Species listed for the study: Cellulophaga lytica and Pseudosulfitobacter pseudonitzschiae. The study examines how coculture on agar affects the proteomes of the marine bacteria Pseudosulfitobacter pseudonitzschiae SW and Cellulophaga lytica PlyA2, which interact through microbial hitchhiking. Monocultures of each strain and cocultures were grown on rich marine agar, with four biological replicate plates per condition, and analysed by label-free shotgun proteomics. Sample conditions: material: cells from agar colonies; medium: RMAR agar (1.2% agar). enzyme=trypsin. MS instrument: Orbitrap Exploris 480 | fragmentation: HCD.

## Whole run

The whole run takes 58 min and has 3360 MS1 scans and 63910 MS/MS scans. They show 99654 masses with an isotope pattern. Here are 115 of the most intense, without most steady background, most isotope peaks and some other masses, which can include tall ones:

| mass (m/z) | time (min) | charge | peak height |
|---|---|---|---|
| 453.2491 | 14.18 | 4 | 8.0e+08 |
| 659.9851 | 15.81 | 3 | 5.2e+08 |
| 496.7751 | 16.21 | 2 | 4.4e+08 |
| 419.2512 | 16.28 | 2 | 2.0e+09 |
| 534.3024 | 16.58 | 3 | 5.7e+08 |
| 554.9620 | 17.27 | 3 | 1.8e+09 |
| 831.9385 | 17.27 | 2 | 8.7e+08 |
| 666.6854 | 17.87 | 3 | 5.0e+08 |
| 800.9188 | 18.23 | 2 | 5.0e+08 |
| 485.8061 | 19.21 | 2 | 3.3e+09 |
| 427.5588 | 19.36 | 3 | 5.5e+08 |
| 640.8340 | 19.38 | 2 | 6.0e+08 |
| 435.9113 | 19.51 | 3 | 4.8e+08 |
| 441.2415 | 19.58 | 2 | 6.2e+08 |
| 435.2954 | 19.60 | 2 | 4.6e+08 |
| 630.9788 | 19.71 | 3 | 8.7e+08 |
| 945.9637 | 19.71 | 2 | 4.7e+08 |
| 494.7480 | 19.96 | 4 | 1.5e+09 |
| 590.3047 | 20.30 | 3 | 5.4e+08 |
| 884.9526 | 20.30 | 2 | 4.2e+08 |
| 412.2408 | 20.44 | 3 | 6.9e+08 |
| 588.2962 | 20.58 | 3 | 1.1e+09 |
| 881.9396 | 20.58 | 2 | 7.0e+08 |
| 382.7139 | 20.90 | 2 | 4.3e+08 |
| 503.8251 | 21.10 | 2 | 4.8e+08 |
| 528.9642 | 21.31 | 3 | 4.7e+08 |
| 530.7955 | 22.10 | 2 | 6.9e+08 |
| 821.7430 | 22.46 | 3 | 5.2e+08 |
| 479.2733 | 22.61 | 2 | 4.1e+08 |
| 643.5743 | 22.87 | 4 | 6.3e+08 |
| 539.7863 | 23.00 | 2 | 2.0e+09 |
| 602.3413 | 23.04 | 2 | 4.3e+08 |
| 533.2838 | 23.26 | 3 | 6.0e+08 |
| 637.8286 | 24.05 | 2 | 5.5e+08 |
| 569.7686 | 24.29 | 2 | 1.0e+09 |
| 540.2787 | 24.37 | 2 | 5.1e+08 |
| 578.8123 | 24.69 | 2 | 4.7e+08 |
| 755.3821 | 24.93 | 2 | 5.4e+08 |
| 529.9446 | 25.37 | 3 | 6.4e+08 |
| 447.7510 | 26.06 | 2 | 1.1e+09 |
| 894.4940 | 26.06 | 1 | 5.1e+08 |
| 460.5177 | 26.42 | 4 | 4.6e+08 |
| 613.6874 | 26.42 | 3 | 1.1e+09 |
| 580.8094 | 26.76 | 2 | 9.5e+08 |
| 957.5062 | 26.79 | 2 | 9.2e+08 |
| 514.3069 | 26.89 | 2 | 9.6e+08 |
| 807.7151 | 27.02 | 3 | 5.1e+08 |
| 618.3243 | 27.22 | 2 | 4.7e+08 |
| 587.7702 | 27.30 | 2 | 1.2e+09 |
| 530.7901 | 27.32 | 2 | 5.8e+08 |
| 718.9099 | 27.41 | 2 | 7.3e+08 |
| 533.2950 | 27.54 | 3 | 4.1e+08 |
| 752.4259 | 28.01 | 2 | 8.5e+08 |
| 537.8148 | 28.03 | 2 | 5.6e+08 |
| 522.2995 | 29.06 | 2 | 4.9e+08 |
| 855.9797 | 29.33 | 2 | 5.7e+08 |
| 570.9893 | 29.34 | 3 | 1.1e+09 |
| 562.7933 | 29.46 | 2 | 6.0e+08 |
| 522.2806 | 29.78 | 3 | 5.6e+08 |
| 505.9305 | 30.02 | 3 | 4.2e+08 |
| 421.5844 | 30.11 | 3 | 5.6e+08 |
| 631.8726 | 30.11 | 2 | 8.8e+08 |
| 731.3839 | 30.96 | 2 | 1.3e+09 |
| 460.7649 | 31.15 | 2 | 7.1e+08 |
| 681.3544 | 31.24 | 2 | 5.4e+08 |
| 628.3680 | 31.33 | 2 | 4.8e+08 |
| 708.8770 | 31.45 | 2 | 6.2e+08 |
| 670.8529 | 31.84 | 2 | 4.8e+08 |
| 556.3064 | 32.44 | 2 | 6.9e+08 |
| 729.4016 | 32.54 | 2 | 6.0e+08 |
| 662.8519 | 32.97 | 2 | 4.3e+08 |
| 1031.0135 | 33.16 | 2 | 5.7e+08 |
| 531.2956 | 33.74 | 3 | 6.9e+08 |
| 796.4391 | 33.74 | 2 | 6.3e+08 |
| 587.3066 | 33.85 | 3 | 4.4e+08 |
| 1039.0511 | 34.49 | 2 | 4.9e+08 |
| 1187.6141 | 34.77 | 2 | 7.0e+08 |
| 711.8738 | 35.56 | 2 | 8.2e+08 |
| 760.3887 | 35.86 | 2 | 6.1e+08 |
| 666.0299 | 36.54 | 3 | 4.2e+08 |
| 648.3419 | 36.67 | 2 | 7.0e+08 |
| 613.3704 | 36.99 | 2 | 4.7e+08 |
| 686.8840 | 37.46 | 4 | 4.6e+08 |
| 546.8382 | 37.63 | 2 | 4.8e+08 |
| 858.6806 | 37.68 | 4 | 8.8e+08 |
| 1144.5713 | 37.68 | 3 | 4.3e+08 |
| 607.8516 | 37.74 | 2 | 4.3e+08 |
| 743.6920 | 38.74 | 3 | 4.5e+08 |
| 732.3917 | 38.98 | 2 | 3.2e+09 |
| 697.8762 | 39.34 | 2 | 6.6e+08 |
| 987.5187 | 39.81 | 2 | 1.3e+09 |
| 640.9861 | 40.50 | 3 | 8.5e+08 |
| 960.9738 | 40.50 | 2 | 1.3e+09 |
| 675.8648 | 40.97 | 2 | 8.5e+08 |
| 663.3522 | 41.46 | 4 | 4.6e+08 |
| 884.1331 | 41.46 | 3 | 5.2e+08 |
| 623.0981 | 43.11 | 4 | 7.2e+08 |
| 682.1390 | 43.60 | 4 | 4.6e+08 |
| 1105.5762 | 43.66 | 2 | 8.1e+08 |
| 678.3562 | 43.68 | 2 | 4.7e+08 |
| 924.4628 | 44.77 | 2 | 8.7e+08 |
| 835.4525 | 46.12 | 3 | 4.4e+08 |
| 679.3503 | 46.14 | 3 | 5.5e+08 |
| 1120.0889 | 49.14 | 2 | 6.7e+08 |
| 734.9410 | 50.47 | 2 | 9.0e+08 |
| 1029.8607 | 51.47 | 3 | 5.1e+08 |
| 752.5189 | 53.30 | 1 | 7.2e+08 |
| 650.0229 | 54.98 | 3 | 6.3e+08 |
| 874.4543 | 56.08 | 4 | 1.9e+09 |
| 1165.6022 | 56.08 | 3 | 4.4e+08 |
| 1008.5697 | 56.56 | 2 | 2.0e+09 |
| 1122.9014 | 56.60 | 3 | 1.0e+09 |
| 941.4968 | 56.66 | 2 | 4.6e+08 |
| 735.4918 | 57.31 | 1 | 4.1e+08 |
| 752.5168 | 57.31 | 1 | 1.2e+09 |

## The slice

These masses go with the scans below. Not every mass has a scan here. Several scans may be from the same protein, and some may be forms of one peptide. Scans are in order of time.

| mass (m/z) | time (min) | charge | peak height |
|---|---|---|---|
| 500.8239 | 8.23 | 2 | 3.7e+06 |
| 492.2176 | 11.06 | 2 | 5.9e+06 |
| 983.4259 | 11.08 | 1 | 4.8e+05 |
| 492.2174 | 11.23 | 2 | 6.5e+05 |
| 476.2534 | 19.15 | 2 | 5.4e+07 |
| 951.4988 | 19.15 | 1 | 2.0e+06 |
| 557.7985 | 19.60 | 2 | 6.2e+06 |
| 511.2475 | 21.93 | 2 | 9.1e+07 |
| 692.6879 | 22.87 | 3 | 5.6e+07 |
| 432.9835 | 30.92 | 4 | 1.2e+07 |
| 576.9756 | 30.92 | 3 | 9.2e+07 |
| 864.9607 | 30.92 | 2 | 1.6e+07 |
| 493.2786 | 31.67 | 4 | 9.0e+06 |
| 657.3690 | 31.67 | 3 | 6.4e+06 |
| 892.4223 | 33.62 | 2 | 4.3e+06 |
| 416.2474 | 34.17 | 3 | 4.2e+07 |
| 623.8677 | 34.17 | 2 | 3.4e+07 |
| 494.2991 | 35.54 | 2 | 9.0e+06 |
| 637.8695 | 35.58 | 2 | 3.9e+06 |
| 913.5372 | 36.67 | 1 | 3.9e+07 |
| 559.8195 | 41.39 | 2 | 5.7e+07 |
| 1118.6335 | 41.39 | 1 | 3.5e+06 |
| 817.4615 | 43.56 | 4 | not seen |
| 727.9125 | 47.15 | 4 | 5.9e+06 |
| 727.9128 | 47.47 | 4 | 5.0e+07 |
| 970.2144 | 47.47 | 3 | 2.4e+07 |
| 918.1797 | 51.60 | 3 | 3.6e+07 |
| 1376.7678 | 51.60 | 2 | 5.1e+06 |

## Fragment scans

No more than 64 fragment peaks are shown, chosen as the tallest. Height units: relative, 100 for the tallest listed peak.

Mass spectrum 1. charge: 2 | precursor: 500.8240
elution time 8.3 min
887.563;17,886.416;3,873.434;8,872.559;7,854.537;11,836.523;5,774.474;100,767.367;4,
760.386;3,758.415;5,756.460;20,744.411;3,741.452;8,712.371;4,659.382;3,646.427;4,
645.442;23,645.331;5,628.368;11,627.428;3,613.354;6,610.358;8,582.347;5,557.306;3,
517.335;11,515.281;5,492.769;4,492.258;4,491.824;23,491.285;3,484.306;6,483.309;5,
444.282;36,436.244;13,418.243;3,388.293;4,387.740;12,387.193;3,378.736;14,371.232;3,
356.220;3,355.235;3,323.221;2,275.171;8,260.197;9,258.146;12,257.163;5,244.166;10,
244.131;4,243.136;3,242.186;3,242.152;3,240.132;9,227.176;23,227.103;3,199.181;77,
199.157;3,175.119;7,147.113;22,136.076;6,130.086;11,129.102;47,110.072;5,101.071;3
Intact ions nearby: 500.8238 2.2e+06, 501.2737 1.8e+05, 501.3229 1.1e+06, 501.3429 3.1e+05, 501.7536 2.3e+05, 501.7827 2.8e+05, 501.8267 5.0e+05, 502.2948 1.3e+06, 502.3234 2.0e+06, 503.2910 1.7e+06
Proposed sequence: LIEKEKLK (prob. 0.99)
From: Uroporphyrinogen III synthase HEM4 (Celly_0988, F0RE55)
Annotation: y1-H2O 129.102, y1-NH3 130.086, y1 147.113, a2 199.181, b2 227.176, internal EK-H2O 240.132, y2-H2O 242.186, internal IE 243.136, internal EK 258.146, y2 260.197, y5(2+) 323.221, b3 356.220, b6(2+) 371.232, y6-H2O(2+) 378.736, y6(2+) 387.740, y3 388.293, y7(2+) 444.282, precursor-H2O(2+) 491.824, internal EKEK 515.281, y4 517.335, b5 613.354, b6 741.452, y6-H2O 756.460, y6 774.474, b7-H2O 836.523, b7 854.537, y7 887.563

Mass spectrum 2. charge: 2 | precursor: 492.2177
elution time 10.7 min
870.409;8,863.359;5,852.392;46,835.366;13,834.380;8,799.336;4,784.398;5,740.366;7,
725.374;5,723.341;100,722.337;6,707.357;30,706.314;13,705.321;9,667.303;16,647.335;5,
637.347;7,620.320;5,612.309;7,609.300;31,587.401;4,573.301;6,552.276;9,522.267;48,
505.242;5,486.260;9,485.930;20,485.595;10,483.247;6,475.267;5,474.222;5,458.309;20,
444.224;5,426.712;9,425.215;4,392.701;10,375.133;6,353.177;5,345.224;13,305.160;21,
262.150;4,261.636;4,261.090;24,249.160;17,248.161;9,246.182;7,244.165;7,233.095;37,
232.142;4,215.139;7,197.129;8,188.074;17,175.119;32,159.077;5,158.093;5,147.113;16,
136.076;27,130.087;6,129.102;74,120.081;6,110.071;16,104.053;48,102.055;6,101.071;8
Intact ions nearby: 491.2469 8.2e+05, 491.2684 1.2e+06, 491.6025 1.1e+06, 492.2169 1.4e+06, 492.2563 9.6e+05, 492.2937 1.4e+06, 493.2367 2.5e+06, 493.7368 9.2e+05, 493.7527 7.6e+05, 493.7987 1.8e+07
Proposed sequence: MENSPYSR (prob. 0.99)
From: Uroporphyrinogen III synthase HEM4 (Celly_0988, F0RE55)
Annotation: imm. E 102.055, imm. M 104.053, imm. Y 136.076, y1-NH3 158.093, y1 175.119, a2 233.095, b2 261.090, y4(2+) 261.636, y2 262.150, b3 375.133, y3 425.215, y4-NH3 505.242, y4 522.267, y5 609.300, y6-NH3 706.314, y6 723.341, y7-H2O 834.380, y7 852.392

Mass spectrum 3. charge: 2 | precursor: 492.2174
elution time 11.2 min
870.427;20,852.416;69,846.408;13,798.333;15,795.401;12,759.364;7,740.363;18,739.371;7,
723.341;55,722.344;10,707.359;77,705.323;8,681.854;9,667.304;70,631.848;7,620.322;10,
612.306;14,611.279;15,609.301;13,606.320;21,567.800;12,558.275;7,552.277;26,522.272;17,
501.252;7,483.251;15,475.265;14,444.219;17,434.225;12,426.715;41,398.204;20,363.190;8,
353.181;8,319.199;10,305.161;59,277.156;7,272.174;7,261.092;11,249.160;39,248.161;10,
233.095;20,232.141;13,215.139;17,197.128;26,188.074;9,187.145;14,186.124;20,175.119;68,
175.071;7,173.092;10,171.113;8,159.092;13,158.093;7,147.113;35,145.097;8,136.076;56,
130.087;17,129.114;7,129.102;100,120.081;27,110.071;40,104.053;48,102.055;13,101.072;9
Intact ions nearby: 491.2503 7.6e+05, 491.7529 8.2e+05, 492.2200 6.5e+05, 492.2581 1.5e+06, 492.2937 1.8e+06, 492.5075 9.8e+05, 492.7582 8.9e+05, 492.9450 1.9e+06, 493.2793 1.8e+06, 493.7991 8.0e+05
Same precursor as scan 2. Shared peaks include that scan's b2, y1, y4, y5 and y6.
Proposed sequence: MENSPYSR (prob. 0.98)
From: Uroporphyrinogen III synthase HEM4 (Celly_0988, F0RE55)
Annotation: imm. E 102.055, imm. M 104.053, imm. R 129.114, imm. Y 136.076, y1-NH3 158.093, y1 175.119, a2 233.095, b2 261.092, y4 522.272, y5 609.301, y6-H2O 705.323, y6 723.341

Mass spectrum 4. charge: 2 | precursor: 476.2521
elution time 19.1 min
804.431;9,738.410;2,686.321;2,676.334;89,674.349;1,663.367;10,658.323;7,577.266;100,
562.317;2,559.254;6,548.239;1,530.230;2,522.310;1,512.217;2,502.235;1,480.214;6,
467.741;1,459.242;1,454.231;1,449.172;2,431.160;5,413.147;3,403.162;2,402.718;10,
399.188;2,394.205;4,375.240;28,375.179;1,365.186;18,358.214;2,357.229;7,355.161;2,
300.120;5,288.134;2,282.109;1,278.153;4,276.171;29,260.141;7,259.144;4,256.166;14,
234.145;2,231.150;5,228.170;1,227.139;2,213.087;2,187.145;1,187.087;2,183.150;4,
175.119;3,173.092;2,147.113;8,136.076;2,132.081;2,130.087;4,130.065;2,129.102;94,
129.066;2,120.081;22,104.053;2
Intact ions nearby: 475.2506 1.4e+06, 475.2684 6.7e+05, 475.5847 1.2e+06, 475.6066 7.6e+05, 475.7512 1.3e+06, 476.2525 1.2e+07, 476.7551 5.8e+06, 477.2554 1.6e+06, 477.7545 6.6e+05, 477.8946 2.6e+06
Proposed sequence: FKVPDSMK (prob. 0.99)
From: Uroporphyrinogen III synthase HEM4 (Celly_0988, F0RE55)
Annotation: imm. M 104.053, imm. F 120.081, y1-H2O 129.102, y1-NH3 130.087, y1 147.113, internal PD 213.087, internal KV 228.170, b2-NH3 259.144, y2-H2O 260.141, b2 276.171, y2 278.153, internal PDS-H2O 282.109, internal PDS 300.120, b3-H2O 357.229, b3-NH3 358.214, y3 365.186, b3 375.240, y7-NH3(2+) 394.205, internal VPDS 399.188, y7(2+) 402.718, internal PDSM 431.160, precursor-NH3(2+) 467.741, y4 480.214, y5-H2O 559.254, y5 577.266, y6-H2O 658.323, b6 674.349, y6 676.334, y7 804.431

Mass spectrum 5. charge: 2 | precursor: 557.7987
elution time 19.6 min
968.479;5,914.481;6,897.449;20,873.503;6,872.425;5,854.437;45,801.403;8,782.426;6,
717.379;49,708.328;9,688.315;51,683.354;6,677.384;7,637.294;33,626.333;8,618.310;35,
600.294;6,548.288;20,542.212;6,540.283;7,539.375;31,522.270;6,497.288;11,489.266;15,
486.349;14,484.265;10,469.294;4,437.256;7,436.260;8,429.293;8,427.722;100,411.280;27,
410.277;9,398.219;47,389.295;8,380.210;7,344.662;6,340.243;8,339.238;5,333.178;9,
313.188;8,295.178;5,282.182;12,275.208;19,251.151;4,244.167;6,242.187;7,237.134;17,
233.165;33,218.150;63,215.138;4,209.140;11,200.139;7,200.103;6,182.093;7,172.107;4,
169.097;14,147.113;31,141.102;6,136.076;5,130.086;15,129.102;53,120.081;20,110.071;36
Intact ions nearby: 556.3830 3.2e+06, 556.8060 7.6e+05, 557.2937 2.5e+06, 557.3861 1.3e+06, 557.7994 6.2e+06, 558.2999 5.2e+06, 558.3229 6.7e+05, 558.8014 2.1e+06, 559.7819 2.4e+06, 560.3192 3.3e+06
Proposed sequence: FIHVEGVDAK (prob. 0.99)
From: Uroporphyrinogen III synthase HEM4 (Celly_0988, F0RE55)
Annotation: imm. H 110.071, imm. F 120.081, y1-H2O 129.102, y1-NH3 130.086, y1 147.113, y2-H2O 200.139, internal HV-CO 209.140, y2 218.150, a2 233.165, internal HV 237.134, internal IH 251.151, y3 333.178, b3-H2O 380.210, b3 398.219, y8(2+) 427.722, a4 469.294, y9(2+) 484.265, y5 489.266, b4 497.288, y6-H2O 600.294, y6 618.310, b5 626.333, b6 683.354, y7 717.379, b7 782.426, y8 854.437, b8 897.449, b9 968.479

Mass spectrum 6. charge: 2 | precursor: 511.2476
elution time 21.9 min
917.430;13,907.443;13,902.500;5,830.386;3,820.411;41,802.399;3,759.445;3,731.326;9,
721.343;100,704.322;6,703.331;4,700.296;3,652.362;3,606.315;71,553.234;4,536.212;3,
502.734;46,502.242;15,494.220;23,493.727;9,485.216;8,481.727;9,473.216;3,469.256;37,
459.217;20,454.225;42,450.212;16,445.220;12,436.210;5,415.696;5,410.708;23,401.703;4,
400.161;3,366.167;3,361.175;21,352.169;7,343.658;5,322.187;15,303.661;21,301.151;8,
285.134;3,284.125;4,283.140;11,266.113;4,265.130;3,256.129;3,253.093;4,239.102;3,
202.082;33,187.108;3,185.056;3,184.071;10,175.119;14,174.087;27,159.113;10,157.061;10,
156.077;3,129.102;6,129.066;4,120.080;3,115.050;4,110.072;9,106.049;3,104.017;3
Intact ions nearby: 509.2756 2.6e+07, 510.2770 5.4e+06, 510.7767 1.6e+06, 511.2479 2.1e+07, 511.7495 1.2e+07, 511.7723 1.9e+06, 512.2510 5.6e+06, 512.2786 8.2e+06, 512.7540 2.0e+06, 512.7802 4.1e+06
Proposed sequence: NSVDHFFR (prob. 0.99)
From: Uroporphyrinogen III synthase HEM4 (Celly_0988, F0RE55)
Annotation: imm. H 110.072, imm. F 120.080, internal SV-CO 159.113, a2 174.087, y1 175.119, b2-H2O 184.071, b2-NH3 185.056, internal SV 187.108, b2 202.082, internal DH 253.093, b3-H2O 283.140, b3-NH3 284.125, internal HF 285.134, b3 301.151, y4(2+) 303.661, y2 322.187, y5-H2O(2+) 352.169, y5(2+) 361.175, internal DHF 400.161, y6-H2O(2+) 401.703, y6(2+) 410.708, y7-H2O(2+) 445.220, y7(2+) 454.225, y3 469.256, precursor-H2O(2+) 502.242, precursor-NH3(2+) 502.734, b5-NH3 536.212, b5 553.234, y4 606.315, y5-H2O 703.331, y5-NH3 704.322, y5 721.343, y6-H2O 802.399, y6 820.411, y7 907.443

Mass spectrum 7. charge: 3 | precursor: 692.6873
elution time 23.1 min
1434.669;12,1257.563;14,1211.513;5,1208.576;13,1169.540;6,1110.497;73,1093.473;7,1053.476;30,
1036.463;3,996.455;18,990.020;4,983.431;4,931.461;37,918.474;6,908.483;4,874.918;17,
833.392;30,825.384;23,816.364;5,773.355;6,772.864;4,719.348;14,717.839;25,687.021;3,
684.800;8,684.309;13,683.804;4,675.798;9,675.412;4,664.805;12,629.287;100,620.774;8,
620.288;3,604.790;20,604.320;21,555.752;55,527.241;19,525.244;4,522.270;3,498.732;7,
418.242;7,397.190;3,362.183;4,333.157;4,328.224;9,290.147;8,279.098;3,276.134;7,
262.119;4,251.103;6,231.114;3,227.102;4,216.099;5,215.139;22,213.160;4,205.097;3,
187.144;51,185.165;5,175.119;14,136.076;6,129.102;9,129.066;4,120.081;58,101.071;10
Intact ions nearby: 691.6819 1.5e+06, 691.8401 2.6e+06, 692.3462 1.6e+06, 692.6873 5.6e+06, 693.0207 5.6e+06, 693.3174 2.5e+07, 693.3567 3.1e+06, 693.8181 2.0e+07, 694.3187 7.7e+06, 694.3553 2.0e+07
Proposed sequence: TILVSQPEPKMENSPYSR (prob. 0.90)
From: Uroporphyrinogen III synthase HEM4 (Celly_0988, F0RE55)
Annotation: imm. Q 101.071, imm. Y 136.076, y1 175.119, a2 187.144, b2 215.139, b3 328.224, y4 522.270, b11-NH3(2+) 604.320, y10(2+) 604.790, y12(2+) 717.839, y13-H2O(2+) 772.864, y13-NH3(2+) 773.355, y14(2+) 825.384, y15(2+) 874.918, y16(2+) 931.461, y8 983.431, y10 1208.576, y12 1434.669
Further peaks fit a co-eluting peptide: GAFGGYNDWKDR/2 at m/z 693.32, with b2 129.066, b3 276.134, y2 290.147, b4 333.157, y3 418.242, y5 719.348, y6 833.392, y7 996.455, y8 1053.476, y9 1110.497, b11 1211.513, y10 1257.563

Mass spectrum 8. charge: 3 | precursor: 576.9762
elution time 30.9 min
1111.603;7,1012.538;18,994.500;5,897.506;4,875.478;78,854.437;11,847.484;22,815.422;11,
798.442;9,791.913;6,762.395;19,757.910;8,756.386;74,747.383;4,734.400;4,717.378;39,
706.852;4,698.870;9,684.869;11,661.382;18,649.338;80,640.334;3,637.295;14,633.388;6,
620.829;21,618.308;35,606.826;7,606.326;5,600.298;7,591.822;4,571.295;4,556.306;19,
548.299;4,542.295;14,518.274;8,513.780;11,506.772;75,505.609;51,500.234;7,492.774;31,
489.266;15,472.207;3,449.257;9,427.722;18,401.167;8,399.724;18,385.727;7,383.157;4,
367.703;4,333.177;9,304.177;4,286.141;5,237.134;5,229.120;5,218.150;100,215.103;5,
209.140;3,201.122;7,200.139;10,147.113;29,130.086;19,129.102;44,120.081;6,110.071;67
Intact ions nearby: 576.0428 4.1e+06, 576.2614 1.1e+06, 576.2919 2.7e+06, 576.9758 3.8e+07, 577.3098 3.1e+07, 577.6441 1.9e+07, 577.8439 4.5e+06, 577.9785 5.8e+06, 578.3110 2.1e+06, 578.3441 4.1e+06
Relative to scan 5, this peptide measures about 614.32 Da heavier. Recurring here: scan 5's y1, y2, y3, y5, y6, y7, y8 and y8(2+). Shifted by that mass: that scan's b3 to 1012.538 (b8 here), b4 to 1111.603 (b9 here).
Proposed sequence: VDFRPFIHVEGVDAK (prob. 0.99)
From: Uroporphyrinogen III synthase HEM4 (Celly_0988, F0RE55)
Annotation: imm. H 110.071, imm. F 120.081, y1-H2O 129.102, y1-NH3 130.086, y1 147.113, y2-H2O 200.139, y2-NH3 201.122, internal HV-CO 209.140, b2 215.103, y2 218.150, internal VE 229.120, internal HV 237.134, internal VEG 286.141, internal FR 304.177, y3 333.177, internal EGVD 401.167, y8(2+) 427.722, y5 489.266, y13(3+) 505.609, b8(2+) 506.772, b4 518.274, internal FRPF 548.299, b9(2+) 556.306, precursor-NH3(3+) 571.295, y6-H2O 600.298, y11(2+) 606.326, y11(2+) M+1 606.826, y6 618.308, b10(2+) 620.829, b11-H2O(2+) 640.334, b11(2+) 649.338, b12(2+) 698.870, y7 717.378, a6 734.400, b13-H2O(2+) 747.383, b13(2+) 756.386, y13(2+) 757.910, b6 762.395, y14(2+) 815.422, a7 847.484, y8 854.437, b7 875.478, b8 1012.538, b9 1111.603

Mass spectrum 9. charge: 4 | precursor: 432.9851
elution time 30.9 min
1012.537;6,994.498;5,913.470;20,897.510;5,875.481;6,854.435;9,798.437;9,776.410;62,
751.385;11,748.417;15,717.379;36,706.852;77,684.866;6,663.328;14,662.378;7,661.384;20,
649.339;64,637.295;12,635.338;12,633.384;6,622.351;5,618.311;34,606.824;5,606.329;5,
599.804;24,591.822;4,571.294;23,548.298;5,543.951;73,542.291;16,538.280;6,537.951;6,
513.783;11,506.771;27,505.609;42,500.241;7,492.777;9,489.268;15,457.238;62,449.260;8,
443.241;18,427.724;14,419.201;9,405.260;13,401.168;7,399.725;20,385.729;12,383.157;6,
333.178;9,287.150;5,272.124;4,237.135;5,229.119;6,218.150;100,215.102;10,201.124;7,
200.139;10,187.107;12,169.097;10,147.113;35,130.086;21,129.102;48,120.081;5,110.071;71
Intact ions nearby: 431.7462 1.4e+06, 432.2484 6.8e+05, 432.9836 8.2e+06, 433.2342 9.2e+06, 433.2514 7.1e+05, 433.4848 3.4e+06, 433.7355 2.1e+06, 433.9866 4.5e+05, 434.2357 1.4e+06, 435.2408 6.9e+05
The same neutral mass as scan 8, in a different charge state and at about the same time. Shared peaks include scan 8's y3, y5, y6, y7, y8, y8(2+), y11(2+) and y13(3+).
Proposed sequence: VDFRPFIHVEGVDAK (prob. 0.99)
From: Uroporphyrinogen III synthase HEM4 (Celly_0988, F0RE55)
Annotation: imm. H 110.071, imm. F 120.081, y1-H2O 129.102, y1-NH3 130.086, y1 147.113, a2 187.107, y2-H2O 200.139, y2-NH3 201.124, b2 215.102, y2 218.150, internal VE 229.119, internal HV 237.135, internal GVD 272.124, y3 333.178, internal EGVD 401.168, internal DFR 419.201, y8(2+) 427.724, y5 489.268, y13(3+) 505.609, b8(2+) 506.771, y14(3+) 543.951, internal FRPF 548.298, y11(2+) 606.329, y6 618.311, b11(2+) 649.339, y7 717.379, y8 854.435, b7 875.481, b8 1012.537

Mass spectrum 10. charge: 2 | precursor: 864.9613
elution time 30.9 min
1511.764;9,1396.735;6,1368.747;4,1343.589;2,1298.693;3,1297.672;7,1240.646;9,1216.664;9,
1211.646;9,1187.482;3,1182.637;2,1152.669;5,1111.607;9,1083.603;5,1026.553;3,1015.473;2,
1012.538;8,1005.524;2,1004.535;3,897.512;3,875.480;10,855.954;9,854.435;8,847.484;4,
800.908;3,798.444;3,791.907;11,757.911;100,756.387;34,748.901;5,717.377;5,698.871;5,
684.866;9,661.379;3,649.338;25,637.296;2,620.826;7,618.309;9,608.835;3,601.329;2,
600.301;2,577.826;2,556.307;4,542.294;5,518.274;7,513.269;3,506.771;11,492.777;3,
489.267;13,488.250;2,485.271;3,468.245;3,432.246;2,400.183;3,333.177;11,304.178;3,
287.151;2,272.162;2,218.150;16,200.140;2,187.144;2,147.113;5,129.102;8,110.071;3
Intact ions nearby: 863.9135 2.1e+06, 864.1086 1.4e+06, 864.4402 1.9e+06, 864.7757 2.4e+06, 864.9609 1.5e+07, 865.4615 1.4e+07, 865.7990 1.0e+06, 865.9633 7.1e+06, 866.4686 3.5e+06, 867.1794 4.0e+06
The same neutral mass as scan 8, in a different charge state and at about the same time. Shared peaks include scan 8's y1, y2, y3, y5, y6, y7, y8 and y13(2+).
Proposed sequence: VDFRPFIHVEGVDAK (prob. 0.99)
From: Uroporphyrinogen III synthase HEM4 (Celly_0988, F0RE55)
Annotation: imm. H 110.071, y1-H2O 129.102, y1 147.113, y2-H2O 200.140, y2 218.150, internal FR 304.178, y3 333.177, y4 432.246, y5 489.267, b8(2+) 506.771, b4 518.274, b9(2+) 556.307, y6-H2O 600.301, y6 618.309, b10(2+) 620.826, b11(2+) 649.338, b12(2+) 698.871, y7 717.377, y13-H2O(2+) 748.901, b13(2+) 756.387, y13(2+) 757.911, b14(2+) 791.907, a7 847.484, y8 854.435, precursor-H2O(2+) 855.954, b7 875.480, b8 1012.538, a9 1083.603, b9 1111.607, y11 1211.646, b10 1240.646, b11 1297.672, a12 1368.747, b12 1396.735, b13 1511.764

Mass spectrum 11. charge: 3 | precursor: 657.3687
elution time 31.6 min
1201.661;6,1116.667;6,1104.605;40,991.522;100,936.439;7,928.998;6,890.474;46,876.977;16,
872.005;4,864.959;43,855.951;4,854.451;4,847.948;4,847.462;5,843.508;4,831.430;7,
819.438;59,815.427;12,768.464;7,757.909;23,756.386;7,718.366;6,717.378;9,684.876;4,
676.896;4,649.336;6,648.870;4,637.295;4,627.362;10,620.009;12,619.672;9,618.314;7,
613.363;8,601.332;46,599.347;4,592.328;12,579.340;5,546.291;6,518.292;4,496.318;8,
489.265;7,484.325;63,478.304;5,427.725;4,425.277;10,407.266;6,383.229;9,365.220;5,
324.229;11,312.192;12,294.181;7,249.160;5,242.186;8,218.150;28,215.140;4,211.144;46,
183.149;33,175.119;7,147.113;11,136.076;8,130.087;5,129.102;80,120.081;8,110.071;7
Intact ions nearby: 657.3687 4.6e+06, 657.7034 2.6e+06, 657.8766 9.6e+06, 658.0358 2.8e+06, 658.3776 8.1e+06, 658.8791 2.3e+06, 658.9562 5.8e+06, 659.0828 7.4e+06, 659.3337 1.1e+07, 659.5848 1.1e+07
Relative to scan 9, the neutral mass is about 241.17 Da heavier. The peaks in common include that scan's y1, y2, y5, y6, y7, y8 and y8(2+). Moved by the same mass, divided by the ion's charge: scan 9's b7 to 1116.667 (b9 here), b8(2+) to 627.362 (b10(2+) here).
Proposed sequence: LKVDFRPFIHVEGVDAK (prob. 0.99)
From: Uroporphyrinogen III synthase HEM4 (Celly_0988, F0RE55)
Annotation: imm. H 110.071, imm. F 120.081, y1-H2O 129.102, y1-NH3 130.087, y1 147.113, y2 218.150, b2 242.186, b3-NH3 324.229, y8(2+) 427.725, y5 489.265, y6 618.314, y16(3+) 619.672, y16(3+) M+1 620.009, b10(2+) 627.362, b11(2+) 676.896, y7 717.378, y13(2+) 757.909, y14(2+) 815.427, y8 854.451, y15-H2O(2+) 855.951, y15(2+) 864.959, b15(2+) 876.977, y16(2+) 928.998, b9 1116.667

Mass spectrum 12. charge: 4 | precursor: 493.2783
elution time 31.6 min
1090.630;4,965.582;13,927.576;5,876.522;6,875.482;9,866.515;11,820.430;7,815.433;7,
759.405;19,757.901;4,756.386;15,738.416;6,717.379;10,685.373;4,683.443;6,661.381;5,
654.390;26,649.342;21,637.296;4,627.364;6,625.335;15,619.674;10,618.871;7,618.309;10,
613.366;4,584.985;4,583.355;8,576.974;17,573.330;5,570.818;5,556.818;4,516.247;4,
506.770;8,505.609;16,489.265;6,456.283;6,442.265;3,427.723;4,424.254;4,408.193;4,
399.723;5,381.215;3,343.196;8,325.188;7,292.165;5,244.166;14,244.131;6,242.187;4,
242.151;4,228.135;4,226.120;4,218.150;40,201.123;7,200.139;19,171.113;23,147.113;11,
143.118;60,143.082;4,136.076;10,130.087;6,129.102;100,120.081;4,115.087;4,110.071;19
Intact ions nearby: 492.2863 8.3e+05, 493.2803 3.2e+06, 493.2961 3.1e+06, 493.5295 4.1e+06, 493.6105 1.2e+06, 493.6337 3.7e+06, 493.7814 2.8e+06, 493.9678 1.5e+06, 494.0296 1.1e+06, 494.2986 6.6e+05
Same neutral mass as scan 11, in a different charge state and at about the same time. Shared peaks include scan 11's b10(2+), y1, y2, y5, y6, y7, y8(2+) and y16(3+).
Proposed sequence: LKVDFRPFIHVEGVDAK (prob. 0.99)
From: Uroporphyrinogen III synthase HEM4 (Celly_0988, F0RE55)
Annotation: imm. H 110.071, imm. F 120.081, y1-H2O 129.102, y1-NH3 130.087, y1 147.113, y2-H2O 200.139, y2-NH3 201.123, y2 218.150, b2 242.187, internal KVD 343.196, y8(2+) 427.723, b4 456.283, y5 489.265, y13(3+) 505.609, y15(3+) 576.974, b15(3+) 584.985, y6 618.309, y16(3+) 619.674, b10(2+) 627.364, y7 717.379

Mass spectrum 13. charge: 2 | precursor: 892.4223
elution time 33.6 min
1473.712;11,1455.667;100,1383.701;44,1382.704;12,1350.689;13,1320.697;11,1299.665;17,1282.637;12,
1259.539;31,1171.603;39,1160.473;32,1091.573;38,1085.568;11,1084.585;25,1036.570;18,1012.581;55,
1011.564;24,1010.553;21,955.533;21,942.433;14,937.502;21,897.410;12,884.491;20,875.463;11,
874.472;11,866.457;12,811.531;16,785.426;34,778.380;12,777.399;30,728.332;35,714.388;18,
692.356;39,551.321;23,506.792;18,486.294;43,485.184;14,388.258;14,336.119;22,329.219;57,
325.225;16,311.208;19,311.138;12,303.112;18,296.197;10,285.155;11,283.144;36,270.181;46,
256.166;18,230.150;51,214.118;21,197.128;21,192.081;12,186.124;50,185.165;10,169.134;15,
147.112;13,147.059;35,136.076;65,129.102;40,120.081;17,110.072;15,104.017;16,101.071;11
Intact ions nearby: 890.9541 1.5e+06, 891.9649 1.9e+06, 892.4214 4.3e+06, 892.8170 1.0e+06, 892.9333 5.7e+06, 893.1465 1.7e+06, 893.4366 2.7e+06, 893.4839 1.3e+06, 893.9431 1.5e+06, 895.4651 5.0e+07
Proposed sequence: YFC[+71.0371]QSEAVAYYLQK (prob. 0.90)
From: Uroporphyrinogen III synthase HEM4 (Celly_0988, F0RE55)
Annotation: imm. Q 101.071, imm. F 120.081, y1-H2O 129.102, imm. Y 136.076, y1 147.112, a2 283.144, b2 311.138, y3 388.258, b3 485.184, y4 551.321, y5 714.388, y6 785.426, y7 884.491, y8 955.533, y9 1084.585, y10 1171.603, y11-NH3 1282.637, y11 1299.665, y12 1473.712

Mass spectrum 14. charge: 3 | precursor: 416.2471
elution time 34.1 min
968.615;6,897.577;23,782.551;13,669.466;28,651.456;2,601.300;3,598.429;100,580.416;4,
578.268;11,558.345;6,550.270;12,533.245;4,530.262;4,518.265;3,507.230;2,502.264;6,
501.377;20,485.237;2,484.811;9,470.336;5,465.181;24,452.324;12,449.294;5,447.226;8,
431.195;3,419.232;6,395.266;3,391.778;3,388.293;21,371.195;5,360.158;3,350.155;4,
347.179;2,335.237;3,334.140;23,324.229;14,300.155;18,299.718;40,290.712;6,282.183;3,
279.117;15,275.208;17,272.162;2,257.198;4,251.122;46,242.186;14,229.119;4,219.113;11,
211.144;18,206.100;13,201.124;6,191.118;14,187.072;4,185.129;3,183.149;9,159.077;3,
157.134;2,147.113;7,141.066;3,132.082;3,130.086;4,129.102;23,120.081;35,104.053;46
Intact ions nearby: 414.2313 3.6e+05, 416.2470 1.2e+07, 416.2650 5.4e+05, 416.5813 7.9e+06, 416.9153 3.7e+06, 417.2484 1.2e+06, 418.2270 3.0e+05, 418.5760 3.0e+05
Proposed sequence: MFADLAPLLKK (prob. 0.99)
From: Uroporphyrinogen III synthase HEM4 (Celly_0988, F0RE55)
Annotation: imm. M 104.053, imm. F 120.081, y1-H2O 129.102, y1-NH3 130.086, y1 147.113, internal LA-CO 157.134, internal AD-CO 159.077, internal PL-CO 183.149, internal LA 185.129, internal AD 187.072, internal FA-CO 191.118, internal DL-CO 201.124, internal PL 211.144, internal FA 219.113, internal DL 229.119, internal LK 242.186, a2 251.122, y2-H2O 257.198, y2 275.208, b2 279.117, internal LAP 282.183, y5(2+) 299.718, internal ADL 300.155, internal PLL 324.229, internal FAD 334.140, y6(2+) 335.237, b3 350.155, internal ADLA 371.195, y3 388.293, y7(2+) 391.778, internal LAPL 395.266, internal FADL 447.226, y8(2+) 449.294, internal PLLK 452.324, b4 465.181, y9(2+) 484.811, y4 501.377, a5 550.270, y10(2+) 558.345, b5 578.268, y5 598.429, y6 669.466, y7 782.551, y8 897.577, y9 968.615

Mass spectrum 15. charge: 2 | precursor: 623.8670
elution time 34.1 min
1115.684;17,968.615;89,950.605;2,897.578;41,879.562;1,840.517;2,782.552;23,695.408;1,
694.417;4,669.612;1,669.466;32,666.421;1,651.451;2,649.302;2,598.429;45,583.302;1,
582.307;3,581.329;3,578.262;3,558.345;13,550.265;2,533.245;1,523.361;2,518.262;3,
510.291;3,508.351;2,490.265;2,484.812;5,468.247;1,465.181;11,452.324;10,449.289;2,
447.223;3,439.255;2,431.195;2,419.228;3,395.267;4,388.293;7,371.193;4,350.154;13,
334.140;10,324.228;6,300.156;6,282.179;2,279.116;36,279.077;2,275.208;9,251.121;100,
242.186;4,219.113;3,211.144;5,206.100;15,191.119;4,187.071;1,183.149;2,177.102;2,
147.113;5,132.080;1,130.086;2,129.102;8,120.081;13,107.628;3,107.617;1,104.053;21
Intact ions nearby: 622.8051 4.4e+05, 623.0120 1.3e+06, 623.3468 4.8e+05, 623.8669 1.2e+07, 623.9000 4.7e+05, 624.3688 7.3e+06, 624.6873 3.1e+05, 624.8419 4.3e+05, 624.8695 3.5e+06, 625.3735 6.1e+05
Same neutral mass as scan 14, at another charge and at about the same time. The peaks in common include scan 14's y5, y6, y7, y8, y8(2+), y9, y9(2+) and y10(2+).
Proposed sequence: MFADLAPLLKK (prob. 0.99)
From: Uroporphyrinogen III synthase HEM4 (Celly_0988, F0RE55)
Annotation: imm. M 104.053, imm. F 120.081, y1-H2O 129.102, y1-NH3 130.086, y1 147.113, internal PL-CO 183.149, internal AD 187.071, internal FA-CO 191.119, internal PL 211.144, internal FA 219.113, internal LK 242.186, a2 251.121, y2 275.208, b2 279.116, internal LAP 282.179, internal ADL 300.156, internal PLL 324.228, internal FAD 334.140, b3 350.154, internal ADLA 371.193, y3 388.293, internal LAPL 395.267, internal FADL 447.223, y8(2+) 449.289, internal PLLK 452.324, b4 465.181, y9(2+) 484.812, y10(2+) 558.345, b5 578.262, y5 598.429, b6 649.302, y6 669.466, y7 782.552, y8-H2O 879.562, y8 897.578, y9-H2O 950.605, y9 968.615, y10 1115.684

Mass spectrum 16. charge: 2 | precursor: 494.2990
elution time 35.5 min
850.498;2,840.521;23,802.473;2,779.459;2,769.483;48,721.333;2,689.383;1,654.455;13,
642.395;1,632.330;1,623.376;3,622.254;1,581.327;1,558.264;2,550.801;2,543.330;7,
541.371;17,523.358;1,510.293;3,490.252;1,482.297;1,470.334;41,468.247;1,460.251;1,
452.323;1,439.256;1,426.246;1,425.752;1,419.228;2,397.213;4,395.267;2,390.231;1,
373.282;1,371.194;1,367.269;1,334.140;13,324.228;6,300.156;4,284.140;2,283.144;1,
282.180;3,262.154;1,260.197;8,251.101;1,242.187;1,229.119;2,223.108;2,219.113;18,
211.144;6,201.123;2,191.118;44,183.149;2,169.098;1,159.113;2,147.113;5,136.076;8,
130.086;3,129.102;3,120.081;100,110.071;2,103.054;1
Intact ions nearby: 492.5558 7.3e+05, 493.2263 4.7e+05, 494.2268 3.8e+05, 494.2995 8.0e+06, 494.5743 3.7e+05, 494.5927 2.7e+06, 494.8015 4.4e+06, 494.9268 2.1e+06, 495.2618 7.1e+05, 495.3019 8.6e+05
Proposed sequence: FADLAPLLK (prob. 0.99)
From: Uroporphyrinogen III synthase HEM4 (Celly_0988, F0RE55)
Annotation: imm. F 120.081, y1-H2O 129.102, y1-NH3 130.086, y1 147.113, internal AP 169.098, internal PL-CO 183.149, a2 191.118, internal DL-CO 201.123, internal PL 211.144, b2 219.113, internal DL 229.119, y2-H2O 242.187, y2 260.197, internal LAP 282.180, internal ADL 300.156, internal PLL 324.228, b3 334.140, internal ADLA 371.194, y3 373.282, internal LAPL 395.267, y4-H2O 452.323, y4 470.334, y5 541.371, y6 654.455, y7 769.483, y8 840.521

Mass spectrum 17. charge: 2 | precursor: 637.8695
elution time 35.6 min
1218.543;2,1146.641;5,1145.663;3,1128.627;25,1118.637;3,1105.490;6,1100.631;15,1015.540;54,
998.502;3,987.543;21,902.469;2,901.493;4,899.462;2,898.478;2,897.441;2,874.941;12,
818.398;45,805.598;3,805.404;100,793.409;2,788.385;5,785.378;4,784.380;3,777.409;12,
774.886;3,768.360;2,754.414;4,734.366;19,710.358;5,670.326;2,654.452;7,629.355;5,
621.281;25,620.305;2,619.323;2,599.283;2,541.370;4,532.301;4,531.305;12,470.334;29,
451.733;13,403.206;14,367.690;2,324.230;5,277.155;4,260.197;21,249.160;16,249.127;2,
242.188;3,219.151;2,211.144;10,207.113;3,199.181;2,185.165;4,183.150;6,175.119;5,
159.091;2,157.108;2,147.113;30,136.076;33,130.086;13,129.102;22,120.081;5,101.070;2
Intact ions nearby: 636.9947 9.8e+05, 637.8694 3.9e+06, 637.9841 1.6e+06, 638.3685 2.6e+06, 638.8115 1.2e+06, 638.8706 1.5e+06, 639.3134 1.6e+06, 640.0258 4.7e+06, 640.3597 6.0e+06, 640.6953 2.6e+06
Compared with scan 16, the neutral mass is about 287.14 Da heavier. The peaks in common include scan 16's y1, y2, y4, y5 and y6. Shifted by that mass: scan 16's b3 to 621.281 (b5 here).
Proposed sequence: RMFADLAPLLK (prob. 0.99)
From: Uroporphyrinogen III synthase HEM4 (Celly_0988, F0RE55)
Annotation: imm. F 120.081, y1-H2O 129.102, y1-NH3 130.086, y1 147.113, internal PL-CO 183.150, internal PL 211.144, y2-H2O 242.188, y2 260.197, internal PLL 324.230, b6(2+) 367.690, b7(2+) 403.206, b8(2+) 451.733, y4 470.334, y5 541.370, b5 621.281, precursor-NH3(2+) 629.355, y6 654.452, b6 734.366, a7 777.409, b7-NH3 788.385, b7 805.404, a9 987.543, b9-NH3 998.502, b9 1015.540, y10-H2O 1100.631, y10 1118.637, b10 1128.627

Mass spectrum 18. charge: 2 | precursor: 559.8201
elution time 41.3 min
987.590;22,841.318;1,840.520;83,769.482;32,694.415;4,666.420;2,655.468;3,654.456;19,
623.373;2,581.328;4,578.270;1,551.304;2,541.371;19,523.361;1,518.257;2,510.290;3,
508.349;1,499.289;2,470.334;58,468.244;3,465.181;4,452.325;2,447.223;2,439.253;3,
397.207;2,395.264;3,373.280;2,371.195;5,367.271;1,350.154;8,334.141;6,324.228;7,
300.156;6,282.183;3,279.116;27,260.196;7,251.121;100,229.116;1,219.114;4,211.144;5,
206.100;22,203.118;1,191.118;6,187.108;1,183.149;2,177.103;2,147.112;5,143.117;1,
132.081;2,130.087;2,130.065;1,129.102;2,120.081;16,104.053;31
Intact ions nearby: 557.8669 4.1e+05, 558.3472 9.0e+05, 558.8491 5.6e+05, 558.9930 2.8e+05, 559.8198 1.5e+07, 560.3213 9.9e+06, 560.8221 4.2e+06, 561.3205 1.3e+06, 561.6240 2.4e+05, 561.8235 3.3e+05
Relative to scan 15, this peptide measures about 128.09 Da lighter. Recurring here: that scan's b2, b3, b4, b5 and y1. Moved by the same mass: that scan's y3 to 260.196 (y2 here), y5 to 470.334 (y4 here), y6 to 541.371 (y5 here), y7 to 654.456 (y6 here), y8 to 769.482 (y7 here).
Proposed sequence: MFADLAPLLK (prob. 0.99)
From: Uroporphyrinogen III synthase HEM4 (Celly_0988, F0RE55)
Annotation: imm. M 104.053, imm. F 120.081, y1-H2O 129.102, y1-NH3 130.087, y1 147.112, internal PL-CO 183.149, internal FA-CO 191.118, internal PL 211.144, internal FA 219.114, internal DL 229.116, a2 251.121, y2 260.196, b2 279.116, internal LAP 282.183, internal ADL 300.156, internal PLL 324.228, internal FAD 334.141, b3 350.154, internal ADLA 371.195, y3 373.280, internal LAPL 395.264, internal DLAP 397.207, internal FADL 447.223, y4-H2O 452.325, b4 465.181, y4 470.334, y5 541.371, precursor-NH3(2+) 551.304, b5 578.270, y6 654.456, y7 769.482, y8 840.520, y9 987.590

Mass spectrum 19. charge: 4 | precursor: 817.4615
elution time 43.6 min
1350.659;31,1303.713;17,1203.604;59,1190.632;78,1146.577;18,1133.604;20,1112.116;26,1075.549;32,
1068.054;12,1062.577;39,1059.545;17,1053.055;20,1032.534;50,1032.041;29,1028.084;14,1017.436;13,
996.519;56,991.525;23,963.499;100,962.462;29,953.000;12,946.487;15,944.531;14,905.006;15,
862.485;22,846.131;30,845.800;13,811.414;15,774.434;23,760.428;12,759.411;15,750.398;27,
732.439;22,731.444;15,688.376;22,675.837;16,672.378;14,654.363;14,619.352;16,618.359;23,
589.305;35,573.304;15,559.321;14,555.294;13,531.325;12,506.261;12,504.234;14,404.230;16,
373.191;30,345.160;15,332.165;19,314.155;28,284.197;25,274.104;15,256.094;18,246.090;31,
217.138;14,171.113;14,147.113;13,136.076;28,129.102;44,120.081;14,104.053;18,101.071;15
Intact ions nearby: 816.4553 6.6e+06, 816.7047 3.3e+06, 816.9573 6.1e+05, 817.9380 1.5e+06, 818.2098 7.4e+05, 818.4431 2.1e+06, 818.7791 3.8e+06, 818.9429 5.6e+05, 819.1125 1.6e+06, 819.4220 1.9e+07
Proposed sequence: TEKFLLPSSDVLKPIVPETLDGLGLDWKR (prob. 0.90)
From: Uroporphyrinogen III synthase HEM4 (Celly_0988, F0RE55)
Annotation: imm. F 120.081, b4 506.261, b5 619.352, b6 732.439, y13(2+) 750.398, y6 774.434, y23(3+) 845.800, y23(3+) M+1 846.131, y16(2+) 905.006, y8 944.531, y9 1059.545, b22(2+) 1190.632
Further peaks fit a co-eluting peptide: MTVIGAVFGAVGTAGQR/2 at m/z 817.94, with b3 332.165, b6 573.304, y6 589.305, b7 672.378, y7 688.376, y8 759.411, y10 963.499, y11 1062.577, y12 1133.604, y14 1303.713

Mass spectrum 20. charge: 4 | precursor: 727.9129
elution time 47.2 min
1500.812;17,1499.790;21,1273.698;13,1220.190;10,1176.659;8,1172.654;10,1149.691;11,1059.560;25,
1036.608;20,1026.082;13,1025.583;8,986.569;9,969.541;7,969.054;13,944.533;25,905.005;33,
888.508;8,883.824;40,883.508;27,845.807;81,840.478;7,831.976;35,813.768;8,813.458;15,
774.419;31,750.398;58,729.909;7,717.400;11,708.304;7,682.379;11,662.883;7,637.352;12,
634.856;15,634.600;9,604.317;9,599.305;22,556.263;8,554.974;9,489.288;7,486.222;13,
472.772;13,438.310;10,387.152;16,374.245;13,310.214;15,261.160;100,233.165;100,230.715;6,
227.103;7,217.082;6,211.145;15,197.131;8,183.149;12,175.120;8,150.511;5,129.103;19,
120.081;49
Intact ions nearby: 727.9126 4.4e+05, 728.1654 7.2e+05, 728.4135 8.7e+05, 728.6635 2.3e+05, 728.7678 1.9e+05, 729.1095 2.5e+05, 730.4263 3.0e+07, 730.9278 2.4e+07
Compared with scan 19, the neutral mass is about 358.19 Da lighter. Shared peaks include that scan's y6, y8, y9, y13(2+), y16(2+) and y23(3+). Shifted by that mass: that scan's b5 to 261.160 (b2 here), b6 to 374.245 (b3 here).
Proposed sequence: FLLPSSDVLKPIVPETLDGLGLDWKR (prob. 0.99)
From: Uroporphyrinogen III synthase HEM4 (Celly_0988, F0RE55)
Annotation: imm. F 120.081, y1 175.120, internal LP-CO 183.149, internal LP 211.145, internal PE 227.103, a2 233.165, b2 261.160, internal PIV 310.214, b3 374.245, internal PSSD 387.152, internal VLKP 438.310, y8(2+) 472.772, internal PSSDV 486.222, y3 489.288, internal PETLD 556.263, internal PSSDVL 599.305, y4 604.317, y23(4+) 634.600, y23(4+) M+1 634.856, y11(2+) 637.352, y5 717.400, y13(2+) 750.398, y6 774.419, y22(3+) 813.458, y23(3+) 845.807, y24(3+) 883.508, y16(2+) 905.005, y8 944.533, y17(2+) 969.054, y18(2+) 1025.583, y18(2+) M+1 1026.082, y9 1059.560, y10 1172.654, y11 1273.698, y13 1499.790

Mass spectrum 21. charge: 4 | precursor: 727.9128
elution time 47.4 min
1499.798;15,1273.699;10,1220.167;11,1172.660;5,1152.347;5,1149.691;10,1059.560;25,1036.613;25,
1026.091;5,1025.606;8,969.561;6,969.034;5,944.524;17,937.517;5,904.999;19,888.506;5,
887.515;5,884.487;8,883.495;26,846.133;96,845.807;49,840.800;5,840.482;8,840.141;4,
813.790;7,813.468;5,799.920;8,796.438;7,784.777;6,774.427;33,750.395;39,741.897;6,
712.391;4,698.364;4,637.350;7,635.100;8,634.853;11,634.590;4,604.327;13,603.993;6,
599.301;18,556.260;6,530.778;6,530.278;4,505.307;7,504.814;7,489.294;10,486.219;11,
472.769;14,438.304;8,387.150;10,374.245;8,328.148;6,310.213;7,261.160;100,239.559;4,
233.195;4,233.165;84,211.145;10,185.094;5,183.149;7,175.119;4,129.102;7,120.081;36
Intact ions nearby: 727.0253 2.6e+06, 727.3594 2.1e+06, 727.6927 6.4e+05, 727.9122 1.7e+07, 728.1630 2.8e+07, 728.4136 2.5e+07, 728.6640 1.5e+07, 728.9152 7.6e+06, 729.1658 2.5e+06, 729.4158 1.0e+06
The same precursor as scan 20 and at about the same time. The peaks in common include that scan's y11(2+), y13, y13(2+), y16(2+), y17(2+), y18(2+), y23(3+) and y24(3+).
Proposed sequence: FLLPSSDVLKPIVPETLDGLGLDWKR (prob. 0.99)
From: Uroporphyrinogen III synthase HEM4 (Celly_0988, F0RE55)
Annotation: imm. F 120.081, y1 175.119, internal LP-CO 183.149, internal PS 185.094, internal LP 211.145, a2 233.165, b2 261.160, internal PIV 310.213, internal PET 328.148, b3 374.245, internal PSSD 387.150, y8(2+) 472.769, internal PSSDV 486.219, y3 489.294, y9(2+) 530.278, internal PETLD 556.260, internal PSSDVL 599.301, y4 604.327, y11(2+) 637.350, y13-NH3(2+) 741.897, y13(2+) 750.395, y6 774.427, y14(2+) 799.920, y23(3+) 845.807, y24(3+) 883.495, y7 887.515, y16(2+) 904.999, y8 944.524, y17(2+) 969.034, y18(2+) 1025.606, y9 1059.560, y10 1172.660, y11 1273.699, y13 1499.798

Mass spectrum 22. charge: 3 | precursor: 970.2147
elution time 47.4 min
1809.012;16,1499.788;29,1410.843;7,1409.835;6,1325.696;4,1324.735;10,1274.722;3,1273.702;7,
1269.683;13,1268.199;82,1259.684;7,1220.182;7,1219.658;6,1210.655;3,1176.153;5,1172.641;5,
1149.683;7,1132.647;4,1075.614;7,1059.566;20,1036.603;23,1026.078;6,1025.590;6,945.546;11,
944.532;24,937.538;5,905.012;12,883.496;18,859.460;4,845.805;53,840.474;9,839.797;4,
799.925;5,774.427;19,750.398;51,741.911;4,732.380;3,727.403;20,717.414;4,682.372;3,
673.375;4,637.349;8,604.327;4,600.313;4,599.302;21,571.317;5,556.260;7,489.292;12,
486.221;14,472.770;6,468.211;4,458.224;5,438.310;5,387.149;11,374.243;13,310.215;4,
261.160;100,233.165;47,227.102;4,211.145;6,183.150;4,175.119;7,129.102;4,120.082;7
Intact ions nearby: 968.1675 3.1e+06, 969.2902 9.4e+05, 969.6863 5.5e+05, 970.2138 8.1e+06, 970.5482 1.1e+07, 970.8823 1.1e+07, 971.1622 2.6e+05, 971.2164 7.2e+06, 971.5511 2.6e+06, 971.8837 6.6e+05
The same neutral mass as scan 21, at another charge and at about the same time. Recurring here: scan 21's y11(2+), y13, y13(2+), y14(2+), y16(2+), y18(2+), y23(3+) and y24(3+).
Proposed sequence: FLLPSSDVLKPIVPETLDGLGLDWKR (prob. 0.99)
From: Uroporphyrinogen III synthase HEM4 (Celly_0988, F0RE55)
Annotation: imm. F 120.082, y1 175.119, internal LP-CO 183.150, internal LP 211.145, internal PE 227.102, a2 233.165, b2 261.160, internal PIV 310.215, b3 374.243, internal PSSD 387.149, internal VLKP 438.310, y8(2+) 472.770, internal PSSDV 486.221, y3 489.292, internal PETLD 556.260, internal PSSDVL 599.302, y4 604.327, y11(2+) 637.349, y5 717.414, y13(2+) 750.398, y6 774.427, y14(2+) 799.925, y23(3+) 845.805, b8 859.460, y24(3+) 883.496, y16(2+) 905.012, y8 944.532, y18(2+) 1025.590, y9 1059.566, y20(2+) 1132.647, y10 1172.641, y21(2+) 1176.153, b23(2+) 1210.655, y22(2+) 1219.658, y23-NH3(2+) 1259.684, y23(2+) 1268.199, y11 1273.702, y24(2+) 1324.735, b13 1409.835, b13 M+1 1410.843, y13 1499.788, y16 1809.012

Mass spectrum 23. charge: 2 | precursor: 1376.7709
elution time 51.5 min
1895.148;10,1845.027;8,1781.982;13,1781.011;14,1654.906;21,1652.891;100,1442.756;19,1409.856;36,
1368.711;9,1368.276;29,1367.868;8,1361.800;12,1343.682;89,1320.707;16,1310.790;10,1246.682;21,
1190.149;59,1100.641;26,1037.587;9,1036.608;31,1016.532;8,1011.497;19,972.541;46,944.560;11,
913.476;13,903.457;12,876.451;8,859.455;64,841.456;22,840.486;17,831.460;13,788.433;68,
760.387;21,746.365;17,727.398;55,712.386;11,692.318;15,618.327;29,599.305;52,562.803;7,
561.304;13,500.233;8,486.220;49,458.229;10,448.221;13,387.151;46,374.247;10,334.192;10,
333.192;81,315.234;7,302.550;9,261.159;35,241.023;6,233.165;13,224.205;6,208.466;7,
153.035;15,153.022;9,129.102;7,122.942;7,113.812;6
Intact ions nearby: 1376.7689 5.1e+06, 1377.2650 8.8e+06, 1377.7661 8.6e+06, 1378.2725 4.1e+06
Compared with scan 21, the neutral mass is about 156.09 Da lighter. Shared peaks include scan 21's b2 and b3. Moved by the same mass: scan 21's y3 to 333.192 (y2 here), y4 to 448.221 (y3 here), y6 to 618.327 (y5 here), y8 to 788.433 (y7 here), y9 to 903.457 (y8 here).
Proposed sequence: FLLPSSDVLKPIVPETLDGLGLDWK (prob. 0.99)
From: Uroporphyrinogen III synthase HEM4 (Celly_0988, F0RE55)
Annotation: y1-H2O 129.102, a2 233.165, b2 261.159, y2 333.192, b3 374.247, internal PSSD 387.151, y3 448.221, internal PSSDV 486.220, y4 561.304, internal PSSDVL 599.305, y5 618.327, b7 760.387, y7 788.433, a8 831.460, b8-H2O 841.456, b8 859.455, y8 903.457, b9 972.541, y9 1016.532, b10 1100.641, y22(2+) 1190.149, y23(2+) 1246.682, b12 1310.790, y12 1343.682, b13 1409.856, y13 1442.756, y15 1652.891, y16 1781.011

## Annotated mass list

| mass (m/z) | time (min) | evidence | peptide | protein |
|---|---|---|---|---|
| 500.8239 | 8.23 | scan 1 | LIEKEKLK | Uroporphyrinogen III synthase HEM4 (F0RE55) |
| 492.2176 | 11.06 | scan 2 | MENSPYSR | Uroporphyrinogen III synthase HEM4 (F0RE55) |
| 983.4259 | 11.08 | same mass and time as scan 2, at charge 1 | MENSPYSR | Uroporphyrinogen III synthase HEM4 (F0RE55) |
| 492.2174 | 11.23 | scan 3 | MENSPYSR | Uroporphyrinogen III synthase HEM4 (F0RE55) |
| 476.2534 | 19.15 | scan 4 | FKVPDSMK | Uroporphyrinogen III synthase HEM4 (F0RE55) |
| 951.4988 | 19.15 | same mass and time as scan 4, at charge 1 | FKVPDSMK | Uroporphyrinogen III synthase HEM4 (F0RE55) |
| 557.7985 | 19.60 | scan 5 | FIHVEGVDAK | Uroporphyrinogen III synthase HEM4 (F0RE55) |
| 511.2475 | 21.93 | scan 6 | NSVDHFFR | Uroporphyrinogen III synthase HEM4 (F0RE55) |
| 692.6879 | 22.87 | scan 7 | TILVSQPEPKMENSPYSR | Uroporphyrinogen III synthase HEM4 (F0RE55) |
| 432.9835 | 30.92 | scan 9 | VDFRPFIHVEGVDAK | Uroporphyrinogen III synthase HEM4 (F0RE55) |
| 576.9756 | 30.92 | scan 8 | VDFRPFIHVEGVDAK | Uroporphyrinogen III synthase HEM4 (F0RE55) |
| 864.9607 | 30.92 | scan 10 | VDFRPFIHVEGVDAK | Uroporphyrinogen III synthase HEM4 (F0RE55) |
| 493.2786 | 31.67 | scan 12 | LKVDFRPFIHVEGVDAK | Uroporphyrinogen III synthase HEM4 (F0RE55) |
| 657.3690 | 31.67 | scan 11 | LKVDFRPFIHVEGVDAK | Uroporphyrinogen III synthase HEM4 (F0RE55) |
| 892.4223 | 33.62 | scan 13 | YFC[+71.0371]QSEAVAYYLQK | Uroporphyrinogen III synthase HEM4 (F0RE55) |
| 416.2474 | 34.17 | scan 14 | MFADLAPLLKK | Uroporphyrinogen III synthase HEM4 (F0RE55) |
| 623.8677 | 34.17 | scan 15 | MFADLAPLLKK | Uroporphyrinogen III synthase HEM4 (F0RE55) |
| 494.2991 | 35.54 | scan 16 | FADLAPLLK | Uroporphyrinogen III synthase HEM4 (F0RE55) |
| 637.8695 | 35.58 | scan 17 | RMFADLAPLLK | Uroporphyrinogen III synthase HEM4 (F0RE55) |
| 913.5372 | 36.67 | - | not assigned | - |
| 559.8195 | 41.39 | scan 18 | MFADLAPLLK | Uroporphyrinogen III synthase HEM4 (F0RE55) |
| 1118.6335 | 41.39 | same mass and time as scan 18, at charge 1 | MFADLAPLLK | Uroporphyrinogen III synthase HEM4 (F0RE55) |
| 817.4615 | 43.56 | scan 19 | TEKFLLPSSDVLKPIVPETLDGLGLDWKR | Uroporphyrinogen III synthase HEM4 (F0RE55) |
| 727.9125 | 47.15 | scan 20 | FLLPSSDVLKPIVPETLDGLGLDWKR | Uroporphyrinogen III synthase HEM4 (F0RE55) |
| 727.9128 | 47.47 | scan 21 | FLLPSSDVLKPIVPETLDGLGLDWKR | Uroporphyrinogen III synthase HEM4 (F0RE55) |
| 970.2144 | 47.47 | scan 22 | FLLPSSDVLKPIVPETLDGLGLDWKR | Uroporphyrinogen III synthase HEM4 (F0RE55) |
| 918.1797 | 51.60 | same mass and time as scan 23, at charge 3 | FLLPSSDVLKPIVPETLDGLGLDWK | Uroporphyrinogen III synthase HEM4 (F0RE55) |
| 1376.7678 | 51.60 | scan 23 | FLLPSSDVLKPIVPETLDGLGLDWK | Uroporphyrinogen III synthase HEM4 (F0RE55) |

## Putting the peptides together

- Scans 1, 2, 3, 4, 5, 6, 7, 8, 9, 10, 11, 12, 13, 14, 15, 16, 17, 18, 19, 20, 21, 22 and 23: 16 peptides of Uroporphyrinogen III synthase HEM4 (Celly_0988, F0RE55). These scans cover residues 7-47, 68-75, 82-103, 117-128 and 131-159 of its 250 residues.